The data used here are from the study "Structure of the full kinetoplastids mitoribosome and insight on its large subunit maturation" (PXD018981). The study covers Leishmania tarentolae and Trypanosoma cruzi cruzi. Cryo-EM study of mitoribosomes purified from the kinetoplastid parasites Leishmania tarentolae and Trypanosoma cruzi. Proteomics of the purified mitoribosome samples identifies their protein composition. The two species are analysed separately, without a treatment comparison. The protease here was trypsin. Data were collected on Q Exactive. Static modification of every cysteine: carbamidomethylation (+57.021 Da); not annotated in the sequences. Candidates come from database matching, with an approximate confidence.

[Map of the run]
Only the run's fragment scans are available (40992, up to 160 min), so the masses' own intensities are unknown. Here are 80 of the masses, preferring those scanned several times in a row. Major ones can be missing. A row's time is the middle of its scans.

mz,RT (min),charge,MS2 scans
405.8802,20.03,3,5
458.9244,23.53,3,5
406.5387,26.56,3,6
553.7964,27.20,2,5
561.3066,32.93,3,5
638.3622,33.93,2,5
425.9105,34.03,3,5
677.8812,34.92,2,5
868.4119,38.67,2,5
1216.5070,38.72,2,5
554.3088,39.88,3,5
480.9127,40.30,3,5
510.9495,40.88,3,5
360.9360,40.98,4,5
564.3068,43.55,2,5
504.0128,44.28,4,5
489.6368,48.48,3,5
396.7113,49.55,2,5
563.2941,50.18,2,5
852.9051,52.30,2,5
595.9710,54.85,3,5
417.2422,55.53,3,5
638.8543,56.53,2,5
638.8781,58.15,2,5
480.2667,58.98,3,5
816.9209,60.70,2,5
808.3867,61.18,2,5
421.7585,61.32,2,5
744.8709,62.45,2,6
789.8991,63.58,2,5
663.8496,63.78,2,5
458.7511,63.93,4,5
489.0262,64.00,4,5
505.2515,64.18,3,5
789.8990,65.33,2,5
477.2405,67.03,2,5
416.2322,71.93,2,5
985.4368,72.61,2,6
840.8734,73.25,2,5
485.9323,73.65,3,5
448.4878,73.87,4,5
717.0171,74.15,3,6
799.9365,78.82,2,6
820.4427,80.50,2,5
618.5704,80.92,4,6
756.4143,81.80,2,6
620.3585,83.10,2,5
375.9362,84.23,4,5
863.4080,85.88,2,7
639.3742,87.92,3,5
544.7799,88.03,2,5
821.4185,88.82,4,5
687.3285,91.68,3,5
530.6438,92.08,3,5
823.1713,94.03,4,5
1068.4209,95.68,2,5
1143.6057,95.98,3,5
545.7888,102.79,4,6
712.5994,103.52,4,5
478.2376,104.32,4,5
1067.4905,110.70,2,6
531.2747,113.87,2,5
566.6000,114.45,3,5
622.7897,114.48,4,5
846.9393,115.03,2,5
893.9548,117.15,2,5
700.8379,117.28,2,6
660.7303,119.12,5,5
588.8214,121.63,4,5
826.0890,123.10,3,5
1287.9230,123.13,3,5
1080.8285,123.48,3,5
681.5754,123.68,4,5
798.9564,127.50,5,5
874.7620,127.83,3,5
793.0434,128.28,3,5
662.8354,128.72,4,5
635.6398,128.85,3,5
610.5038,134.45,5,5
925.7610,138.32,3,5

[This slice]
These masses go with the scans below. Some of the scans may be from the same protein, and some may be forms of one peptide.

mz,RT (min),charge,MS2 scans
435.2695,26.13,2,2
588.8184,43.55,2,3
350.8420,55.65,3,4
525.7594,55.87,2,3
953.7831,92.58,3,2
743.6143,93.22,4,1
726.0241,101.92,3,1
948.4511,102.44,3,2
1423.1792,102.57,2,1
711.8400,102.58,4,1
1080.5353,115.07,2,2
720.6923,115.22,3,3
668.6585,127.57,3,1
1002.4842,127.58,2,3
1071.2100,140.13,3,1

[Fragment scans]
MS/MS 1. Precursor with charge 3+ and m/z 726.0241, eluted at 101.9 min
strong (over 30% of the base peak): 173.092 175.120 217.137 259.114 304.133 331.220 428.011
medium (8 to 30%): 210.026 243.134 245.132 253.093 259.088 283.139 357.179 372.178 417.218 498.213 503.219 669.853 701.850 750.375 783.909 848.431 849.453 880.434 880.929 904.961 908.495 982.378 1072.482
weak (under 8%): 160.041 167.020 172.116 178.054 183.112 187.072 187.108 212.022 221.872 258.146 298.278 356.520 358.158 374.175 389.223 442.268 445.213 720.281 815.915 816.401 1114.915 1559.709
Peptide: TAMLEEVPANM[Oxidation]PVTMVDRR (toss-up) / TAMLEEVPANMPVTM[Oxidation]VDRR (long shot)
Too few site-determining ions to place the modification firmly.
From: Uncharacterized protein (LtaPh_2916800, A0A640KLS8)
Annotated peaks (top candidate): y1 = 175.12 | y2 = 331.22 | y12(2+) = 701.85 | y14(2+) = 815.92 | y15(2+) = 880.43 | b2 = 173.09 | b3 = 304.13 | b4 = 417.22 | y12-CH4SO(2+) = 669.85 | y14-CH4SO(2+) = 783.91 | y15-CH4SO(2+) = 848.43 | a4 = 389.22 | int. PAN = 283.14 | int. LEE = 372.18 | int. MLE = 374.18 | int. AMLE = 445.21 | int. MLEE = 503.22 | y15(2+) isotope = 880.93

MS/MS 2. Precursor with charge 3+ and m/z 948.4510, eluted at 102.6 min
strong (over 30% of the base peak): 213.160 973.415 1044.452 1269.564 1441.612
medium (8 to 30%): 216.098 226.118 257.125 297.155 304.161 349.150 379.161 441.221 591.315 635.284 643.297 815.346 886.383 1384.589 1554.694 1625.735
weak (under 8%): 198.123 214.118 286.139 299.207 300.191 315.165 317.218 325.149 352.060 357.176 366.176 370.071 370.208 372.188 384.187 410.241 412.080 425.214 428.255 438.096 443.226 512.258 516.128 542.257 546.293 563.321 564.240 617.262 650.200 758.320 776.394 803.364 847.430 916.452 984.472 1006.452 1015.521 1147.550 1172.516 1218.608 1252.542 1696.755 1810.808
Peptide: LVSQYGQASVNAALGDPQASAGDMAHER (near certain)
From: Uncharacterized protein (LtaPh_2916800, A0A640KLS8)
Annotated peaks: y2 = 304.16 | y3 = 441.22 | y4 = 512.26 | y5 = 643.30 | y6 = 758.32 | y7 = 815.35 | y8 = 886.38 | y9 = 973.42 | y10 = 1044.45 | y11 = 1172.52 | y12 = 1269.56 | y12(2+) = 635.28 | y13 = 1384.59 | y14 = 1441.61 | y15 = 1554.69 | y16 = 1625.74 | y17 = 1696.76 | y18 = 1810.81 | b2 = 213.16 | b3 = 300.19 | b4 = 428.26 | b5 = 591.32 | b7 = 776.39 | b8 = 847.43 | b12 = 1218.61 | y12-NH3 = 1252.54 | b4-H2O = 410.24 | b9-H2O = 916.45 | b10-H2O = 1015.52 | a5 = 563.32 | int. PQ-CO = 198.12 | int. VN = 214.12 | int. SQ = 216.10 | int. PQ = 226.12 | int. GQA = 257.13 | int. LGD = 286.14 | int. PQA = 297.16 | int. VSQ = 315.17 | int. QYG = 349.15 | int. ALGD = 357.18 | int. NAAL = 370.21 | int. ASVN = 372.19 | int. SQY = 379.16 | int. PQAS = 384.19

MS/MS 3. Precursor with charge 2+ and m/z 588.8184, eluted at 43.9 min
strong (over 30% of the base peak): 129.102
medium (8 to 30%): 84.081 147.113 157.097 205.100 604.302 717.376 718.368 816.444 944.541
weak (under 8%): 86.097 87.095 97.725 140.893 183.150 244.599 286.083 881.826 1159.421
Peptide: TMKVLEEQAK (near certain)
From: Uncharacterized protein (LtaPh_2916800, A0A640KLS8)
Annotated peaks: y1 = 147.11 | y6 = 717.38 | y7 = 816.44 | y8 = 944.54 | y1-H2O = 129.10 | a2 = 205.10 | imm. K-NH3 = 84.08 | imm. L/I = 86.10

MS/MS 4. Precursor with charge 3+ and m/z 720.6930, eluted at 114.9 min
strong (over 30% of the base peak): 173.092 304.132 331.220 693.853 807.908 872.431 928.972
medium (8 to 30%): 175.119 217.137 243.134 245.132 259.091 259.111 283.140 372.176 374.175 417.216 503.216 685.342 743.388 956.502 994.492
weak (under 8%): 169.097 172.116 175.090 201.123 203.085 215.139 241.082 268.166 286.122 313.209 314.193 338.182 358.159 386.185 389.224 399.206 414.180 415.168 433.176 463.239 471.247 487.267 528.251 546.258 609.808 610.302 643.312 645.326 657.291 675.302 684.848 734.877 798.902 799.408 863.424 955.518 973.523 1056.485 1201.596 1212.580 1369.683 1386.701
Peptide: TAMLEEVPANMPVTMVDRR (near certain)
From: Uncharacterized protein (LtaPh_2916800, A0A640KLS8)
Annotated peaks: y1 = 175.12 | y2 = 331.22 | y8 = 973.52 | y8(2+) = 487.27 | y10(2+) = 609.81 | y11(2+) = 645.33 | y12 = 1386.70 | y12(2+) = 693.85 | y13(2+) = 743.39 | y14(2+) = 807.91 | y15(2+) = 872.43 | y16(2+) = 928.97 | y17(2+) = 994.49 | b2 = 173.09 | b3 = 304.13 | b4 = 417.22 | b5 = 546.26 | b6 = 675.30 | y2-H2O = 313.21 | y2-NH3 = 314.19 | y8-H2O = 955.52 | y8-NH3 = 956.50 | y12-NH3 = 1369.68 | y12-H2O(2+) = 684.85 | y12-NH3(2+) = 685.34 | y13-NH3(2+) = 734.88 | y14-H2O(2+) = 798.90 | y15-H2O(2+) = 863.42 | b3-H2O = 286.12 | b4-H2O = 399.21 | b5-H2O = 528.25 | b6-H2O = 657.29 | a4 = 389.22 | int. PA = 169.10 | int. AM-CO = 175.09 | int. VT = 201.12 | int. AM = 203.09 | int. LE-CO = 215.14 | int. ML-CO = 217.14 | int. EE-H2O = 241.08 | int. LE = 243.13 | int. ML = 245.13 | int. EE = 259.09 | int. VPA = 268.17 | int. PAN = 283.14 | int. EEV = 358.16 | int. LEE = 372.18 | int. MLE = 374.18 | int. PANM = 414.18 | int. LEEV = 471.25 | int. MLEE = 503.22 | int. PANMPV = 610.30 | int. PVTMVD = 643.31 | y14-H2O(2+) isotope = 799.41

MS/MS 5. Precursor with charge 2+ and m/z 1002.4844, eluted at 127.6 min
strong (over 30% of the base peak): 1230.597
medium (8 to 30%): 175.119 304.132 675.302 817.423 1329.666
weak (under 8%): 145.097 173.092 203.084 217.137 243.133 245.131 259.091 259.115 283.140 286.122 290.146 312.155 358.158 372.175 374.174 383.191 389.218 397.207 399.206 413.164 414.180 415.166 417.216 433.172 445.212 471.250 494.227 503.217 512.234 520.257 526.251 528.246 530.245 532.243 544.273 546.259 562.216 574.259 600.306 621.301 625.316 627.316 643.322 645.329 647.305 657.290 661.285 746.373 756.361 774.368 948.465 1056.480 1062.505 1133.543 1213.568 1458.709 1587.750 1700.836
Relative to scan 4, this peptide measures about 156.10 Da lighter. Recurring here: scan 4's b2, b3, b4, b5, b6 and y1. Shifted by that mass: that scan's y8 to 817.42 (y7 here), y12 to 1230.60 (y11 here).
Peptide: TAMLEEVPANMPVTMVDR (near certain)
From: Uncharacterized protein (LtaPh_2916800, A0A640KLS8)
Annotated peaks: y1 = 175.12 | y2 = 290.15 | y3 = 389.22 | y4 = 520.26 | y5 = 621.30 | y7 = 817.42 | y8 = 948.47 | y9 = 1062.51 | y10 = 1133.54 | y11 = 1230.60 | y12 = 1329.67 | y13 = 1458.71 | y14 = 1587.75 | y15 = 1700.84 | b2 = 173.09 | b3 = 304.13 | b4 = 417.22 | b5 = 546.26 | b6 = 675.30 | b7 = 774.37 | y11-NH3 = 1213.57 | b3-H2O = 286.12 | b4-H2O = 399.21 | b5-H2O = 528.25 | b6-H2O = 657.29 | b7-H2O = 756.36 | a2 = 145.10 | a6 = 647.31 | a7 = 746.37 | int. AM = 203.08 | int. ML-CO = 217.14 | int. LE = 243.13 | int. ML = 245.13 | int. EE = 259.09 | int. PAN = 283.14 | int. EEV = 358.16 | int. LEE = 372.18 | int. MLE = 374.17 | int. EVPA = 397.21 | int. PANM = 414.18 | int. AMLE = 445.21 | int. MLEE = 503.22

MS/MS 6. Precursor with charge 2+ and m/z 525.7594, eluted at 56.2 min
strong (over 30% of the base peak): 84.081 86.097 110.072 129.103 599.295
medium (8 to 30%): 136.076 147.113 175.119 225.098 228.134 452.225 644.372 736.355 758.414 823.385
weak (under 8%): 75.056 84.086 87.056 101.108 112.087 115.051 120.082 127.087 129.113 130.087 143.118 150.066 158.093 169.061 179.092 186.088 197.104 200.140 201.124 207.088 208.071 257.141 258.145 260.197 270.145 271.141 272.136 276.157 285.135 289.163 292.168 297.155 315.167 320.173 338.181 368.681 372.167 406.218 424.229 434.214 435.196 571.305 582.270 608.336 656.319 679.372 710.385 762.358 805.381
Peptide: GGLSHFYNR (near certain)
From: Uncharacterized protein (LtaPh_2916800, A0A640KLS8)
Annotated peaks: y1 = 175.12 | y2 = 289.16 | y5 = 736.36 | y5(2+) = 368.68 | y6 = 823.39 | b2 = 115.05 | b3 = 228.13 | b4 = 315.17 | b5 = 452.23 | b6 = 599.30 | b7 = 762.36 | y1-NH3 = 158.09 | y2-NH3 = 272.14 | y3-NH3 = 435.20 | y4-NH3 = 582.27 | y6-H2O = 805.38 | b4-H2O = 297.16 | b5-H2O = 434.21 | a2 = 87.06 | a3 = 200.14 | a5 = 424.23 | int. SH-CO = 197.10 | int. LS = 201.12 | int. SH-H2O = 207.09 | int. SH = 225.10 | int. HF-CO = 257.14 | int. GLS = 258.15 | int. HF = 285.14 | int. LSH-H2O = 320.17 | int. LSH = 338.18 | int. SHF = 372.17 | imm. L/I = 86.10 | imm. H = 110.07 | imm. R-NH3 = 112.09 | imm. F = 120.08 | imm. R = 129.11 | imm. Y = 136.08

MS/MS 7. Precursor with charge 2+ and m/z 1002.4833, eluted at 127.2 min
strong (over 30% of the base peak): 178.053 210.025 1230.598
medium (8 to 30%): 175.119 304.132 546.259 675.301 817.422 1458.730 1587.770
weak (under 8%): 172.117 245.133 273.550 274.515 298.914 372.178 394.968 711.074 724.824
Same precursor as scan 5 and at about the same time. Shared peaks include that scan's b3, b5, b6, y1, y7 and y11.
Peptide: TAMLEEVPANMPVTMVDR (very likely)
From: Uncharacterized protein (LtaPh_2916800, A0A640KLS8)
Annotated peaks: y1 = 175.12 | y7 = 817.42 | y11 = 1230.60 | b3 = 304.13 | b5 = 546.26 | b6 = 675.30 | int. ML = 245.13 | int. LEE = 372.18

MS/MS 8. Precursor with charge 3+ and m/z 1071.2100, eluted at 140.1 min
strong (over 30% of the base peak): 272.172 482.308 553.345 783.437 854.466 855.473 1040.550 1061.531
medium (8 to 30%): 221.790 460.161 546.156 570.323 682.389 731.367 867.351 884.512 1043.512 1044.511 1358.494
Peptide: not identified

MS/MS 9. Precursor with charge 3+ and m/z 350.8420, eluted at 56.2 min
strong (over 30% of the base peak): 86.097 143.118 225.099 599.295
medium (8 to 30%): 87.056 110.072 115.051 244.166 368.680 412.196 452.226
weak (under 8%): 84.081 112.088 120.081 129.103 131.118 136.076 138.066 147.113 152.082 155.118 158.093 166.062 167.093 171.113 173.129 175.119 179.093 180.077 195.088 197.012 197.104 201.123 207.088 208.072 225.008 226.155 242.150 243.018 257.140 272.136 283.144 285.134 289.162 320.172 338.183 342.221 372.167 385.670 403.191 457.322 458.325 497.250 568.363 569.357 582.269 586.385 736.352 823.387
The same neutral mass as scan 6, in a different charge state and at about the same time. The peaks in common include that scan's b2, b5, b6, y1, y2, y5, y5(2+) and y6.
Peptide: GGLSHFYNR (near certain)
From: Uncharacterized protein (LtaPh_2916800, A0A640KLS8)
Annotated peaks: y1 = 175.12 | y2 = 289.16 | y5 = 736.35 | y5(2+) = 368.68 | y6 = 823.39 | y6(2+) = 412.20 | y8(2+) = 497.25 | b2 = 115.05 | b5 = 452.23 | b6 = 599.30 | y1-NH3 = 158.09 | y2-NH3 = 272.14 | y4-NH3 = 582.27 | y6-H2O(2+) = 403.19 | a2 = 87.06 | int. GL-CO = 143.12 | int. GL = 171.11 | int. LS-CO = 173.13 | int. SH-CO = 197.10 | int. LS = 201.12 | int. SH-H2O = 207.09 | int. SH = 225.10 | int. HF-CO = 257.14 | int. HF = 285.13 | int. LSH-H2O = 320.17 | int. LSH = 338.18 | int. SHF = 372.17 | imm. L/I = 86.10 | imm. H = 110.07 | imm. R-NH3 = 112.09 | imm. F = 120.08 | imm. Y = 136.08

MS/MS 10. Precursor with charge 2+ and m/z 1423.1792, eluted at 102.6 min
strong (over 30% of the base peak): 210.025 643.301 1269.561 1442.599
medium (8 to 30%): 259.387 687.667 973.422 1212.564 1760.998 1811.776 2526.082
Peptide: LVSQYGQASVNAALGDPQASAGDMAHER as its M+2 isotope (toss-up)
From: Uncharacterized protein (LtaPh_2916800, A0A640KLS8), if the peptide is right
Annotated peaks: y5 = 643.30 | y9 = 973.42 | y12 = 1269.56

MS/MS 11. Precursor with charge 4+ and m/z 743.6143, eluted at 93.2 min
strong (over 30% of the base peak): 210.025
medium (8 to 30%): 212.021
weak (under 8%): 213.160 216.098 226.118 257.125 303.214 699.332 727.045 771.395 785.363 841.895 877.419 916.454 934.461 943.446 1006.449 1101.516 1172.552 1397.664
Against scan 2, the neutral mass is about 128.10 Da heavier. The peaks in common include that scan's b2. Shifted by that mass: that scan's y5 to 771.40 (y6 here), y7 to 943.45 (y8 here), y9 to 1101.52 (y10 here), y10 to 1172.55 (y11 here), y12 to 1397.66 (y13 here).
Peptide: LVSQYGQASVNAALGDPQASAGDMAHERK (very likely)
From: Uncharacterized protein (LtaPh_2916800, A0A640KLS8)
Annotated peaks: y2 = 303.21 | y6 = 771.40 | y8 = 943.45 | y10 = 1101.52 | y11 = 1172.55 | y13 = 1397.66 | y13(2+) = 699.33 | y15(2+) = 785.36 | y16(2+) = 841.90 | y17(2+) = 877.42 | b2 = 213.16 | b9 = 934.46 | b9-H2O = 916.45

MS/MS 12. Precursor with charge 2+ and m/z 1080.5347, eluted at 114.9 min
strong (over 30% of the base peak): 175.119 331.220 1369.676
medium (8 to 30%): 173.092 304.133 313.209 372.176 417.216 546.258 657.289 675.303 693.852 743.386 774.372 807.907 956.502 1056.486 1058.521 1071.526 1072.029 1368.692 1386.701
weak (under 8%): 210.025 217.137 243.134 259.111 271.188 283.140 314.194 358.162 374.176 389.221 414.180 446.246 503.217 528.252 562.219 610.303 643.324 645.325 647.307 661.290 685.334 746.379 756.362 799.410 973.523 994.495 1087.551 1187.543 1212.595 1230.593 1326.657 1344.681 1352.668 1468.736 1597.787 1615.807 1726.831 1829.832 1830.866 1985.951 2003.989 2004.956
The same neutral mass as scan 4, at another charge and at about the same time. Shared peaks include that scan's y2, y8, y11(2+), y12, y12(2+), y13(2+), y14(2+) and y17(2+).
Peptide: TAMLEEVPANMPVTMVDRR (near certain)
From: Uncharacterized protein (LtaPh_2916800, A0A640KLS8)
Annotated peaks: y1 = 175.12 | y2 = 331.22 | y3 = 446.25 | y8 = 973.52 | y11(2+) = 645.33 | y12 = 1386.70 | y12(2+) = 693.85 | y13(2+) = 743.39 | y14(2+) = 807.91 | y17(2+) = 994.50 | b2 = 173.09 | b3 = 304.13 | b4 = 417.22 | b5 = 546.26 | b6 = 675.30 | b7 = 774.37 | b11 = 1187.54 | b17 = 1829.83 | b18 = 1985.95 | y2-H2O = 313.21 | y2-NH3 = 314.19 | y8-NH3 = 956.50 | y12-H2O = 1368.69 | y12-NH3 = 1369.68 | y12-NH3(2+) = 685.33 | y13-NH3 = 1468.74 | y14-NH3 = 1597.79 | y15-NH3 = 1726.83 | b5-H2O = 528.25 | b6-H2O = 657.29 | b7-H2O = 756.36 | a4 = 389.22 | a6 = 647.31 | a7 = 746.38 | precursor-H2O(2+) = 1071.53 | precursor-NH3(2+) = 1072.03 | int. LE = 243.13 | int. PAN = 283.14 | int. EEV = 358.16 | int. LEE = 372.18 | int. MLE = 374.18 | int. PANM = 414.18 | int. MLEE = 503.22 | int. PANMPV = 610.30

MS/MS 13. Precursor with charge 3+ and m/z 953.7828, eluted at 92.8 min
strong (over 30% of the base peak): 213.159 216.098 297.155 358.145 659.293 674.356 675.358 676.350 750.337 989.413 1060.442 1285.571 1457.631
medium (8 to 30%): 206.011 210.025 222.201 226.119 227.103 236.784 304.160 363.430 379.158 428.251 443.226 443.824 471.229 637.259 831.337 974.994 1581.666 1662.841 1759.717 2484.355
Compared with scan 2, the neutral mass is about 16.00 Da heavier. The peaks in common include that scan's b2, b4 and y2. Moved by the same mass: scan 2's y5 to 659.29, y7 to 831.34, y9 to 989.41, y10 to 1060.44, y12 to 1285.57.
Peptide: LVSQYGQASVNAALGDPQASAGDM[Oxidation]AHER (very likely)
From: Uncharacterized protein (LtaPh_2916800, A0A640KLS8)
Annotated peaks: y2 = 304.16 | y5 = 659.29 | y7 = 831.34 | y9 = 989.41 | y10 = 1060.44 | y12 = 1285.57 | y14 = 1457.63 | b2 = 213.16 | b4 = 428.25 | y6-NH3(2+) = 379.16 | int. SAG = 216.10 | int. PQA = 297.16

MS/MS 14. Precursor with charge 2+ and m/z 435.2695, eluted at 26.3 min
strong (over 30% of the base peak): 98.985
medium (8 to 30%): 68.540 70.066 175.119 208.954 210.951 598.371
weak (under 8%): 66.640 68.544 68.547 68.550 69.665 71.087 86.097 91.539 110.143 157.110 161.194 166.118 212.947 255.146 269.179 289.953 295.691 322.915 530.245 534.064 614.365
Peptide: RVQTLPR (toss-up)
From: Uncharacterized protein (LtaPh_2916800, A0A640KLS8), if the peptide is right
Annotated peaks: y1 = 175.12 | y5 = 614.37 | b5 = 598.37 | y2-NH3 = 255.15 | imm. P = 70.07 | imm. L/I = 86.10

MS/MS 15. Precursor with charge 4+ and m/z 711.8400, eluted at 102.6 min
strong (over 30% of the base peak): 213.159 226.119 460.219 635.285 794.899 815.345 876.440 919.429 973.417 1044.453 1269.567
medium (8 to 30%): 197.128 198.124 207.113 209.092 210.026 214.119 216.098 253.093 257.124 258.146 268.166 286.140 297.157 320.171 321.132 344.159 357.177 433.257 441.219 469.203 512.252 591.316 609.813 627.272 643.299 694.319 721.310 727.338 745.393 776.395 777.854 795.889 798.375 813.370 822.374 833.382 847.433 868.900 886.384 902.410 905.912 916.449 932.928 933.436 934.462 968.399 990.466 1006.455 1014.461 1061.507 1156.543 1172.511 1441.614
Peptide: LVSQYGQASVNAALGDPQASAGDMAHER as its M+1 isotope (near certain)
From: Uncharacterized protein (LtaPh_2916800, A0A640KLS8)
Annotated peaks: y3 = 441.22 | y4 = 512.25 | y5 = 643.30 | y7 = 815.35 | y8 = 886.38 | y9 = 973.42 | y10 = 1044.45 | y11 = 1172.51 | y12 = 1269.57 | y12(2+) = 635.29 | y14 = 1441.61 | y14(2+) = 721.31 | y15(2+) = 777.85 | y16(2+) = 813.37 | y18(2+) = 905.91 | b2 = 213.16 | b5 = 591.32 | b7 = 776.40 | b8 = 847.43 | b9 = 934.46 | b9-H2O = 916.45 | int. SAG = 216.10 | int. GQA = 257.12 | int. ASV = 258.15 | int. LGD = 286.14 | int. PQA = 297.16 | int. GQAS = 344.16 | int. ALGD = 357.18

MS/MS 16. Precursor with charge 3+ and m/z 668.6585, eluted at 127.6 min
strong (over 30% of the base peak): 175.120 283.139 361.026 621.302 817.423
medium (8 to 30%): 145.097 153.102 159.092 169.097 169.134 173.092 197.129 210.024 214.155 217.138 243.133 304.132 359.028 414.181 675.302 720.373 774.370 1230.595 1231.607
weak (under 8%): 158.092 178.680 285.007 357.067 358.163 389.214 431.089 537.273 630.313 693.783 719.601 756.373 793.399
Same neutral mass as scan 5, at another charge and at about the same time. Shared peaks include that scan's b3, b6, b7, y1, y3, y5, y7 and y11.
Peptide: TAMLEEVPANMPVTMVDR (near certain)
From: Uncharacterized protein (LtaPh_2916800, A0A640KLS8)
Annotated peaks: y1 = 175.12 | y3 = 389.21 | y5 = 621.30 | y6 = 720.37 | y7 = 817.42 | y11 = 1230.60 | b2 = 173.09 | b3 = 304.13 | b6 = 675.30 | b7 = 774.37 | y1-NH3 = 158.09 | a2 = 145.10 | int. PA = 169.10 | int. VP-CO = 169.13 | int. VP = 197.13 | int. LE = 243.13 | int. PAN = 283.14 | int. EEV = 358.16 | int. PANM = 414.18 | y11 isotope = 1231.61

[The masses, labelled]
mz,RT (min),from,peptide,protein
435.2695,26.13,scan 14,RVQTLPR (uncertain),"Uncharacterized protein (A0A640KLS8), if the peptide is right"
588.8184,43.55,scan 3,TMKVLEEQAK,Uncharacterized protein (A0A640KLS8)
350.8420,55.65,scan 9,GGLSHFYNR,Uncharacterized protein (A0A640KLS8)
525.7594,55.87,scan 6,GGLSHFYNR,Uncharacterized protein (A0A640KLS8)
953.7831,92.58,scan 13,LVSQYGQASVNAALGDPQASAGDM[Oxidation]AHER,Uncharacterized protein (A0A640KLS8)
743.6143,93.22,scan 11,LVSQYGQASVNAALGDPQASAGDMAHERK,Uncharacterized protein (A0A640KLS8)
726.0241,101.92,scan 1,TAMLEEVPANM[Oxidation]PVTMVDRR (site uncertain),Uncharacterized protein (A0A640KLS8)
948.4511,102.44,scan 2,LVSQYGQASVNAALGDPQASAGDMAHER,Uncharacterized protein (A0A640KLS8)
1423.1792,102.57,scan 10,LVSQYGQASVNAALGDPQASAGDMAHER as its M+2 isotope (uncertain),"Uncharacterized protein (A0A640KLS8), if the peptide is right"
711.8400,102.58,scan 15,LVSQYGQASVNAALGDPQASAGDMAHER as its M+1 isotope,Uncharacterized protein (A0A640KLS8)
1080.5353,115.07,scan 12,TAMLEEVPANMPVTMVDRR,Uncharacterized protein (A0A640KLS8)
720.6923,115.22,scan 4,TAMLEEVPANMPVTMVDRR,Uncharacterized protein (A0A640KLS8)
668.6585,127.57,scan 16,TAMLEEVPANMPVTMVDR,Uncharacterized protein (A0A640KLS8)
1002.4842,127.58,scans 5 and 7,TAMLEEVPANMPVTMVDR,Uncharacterized protein (A0A640KLS8)
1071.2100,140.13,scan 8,not assigned,-

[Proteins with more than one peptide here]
- Scans 1, 2, 3, 4, 5, 6, 7, 9, 11, 12, 13, 15 and 16: 6 peptides of Uncharacterized protein (LtaPh_2916800, A0A640KLS8). These scans cover residues 72-99 and 155-193 of its 232 residues. Scans 10 and 14 may belong here too.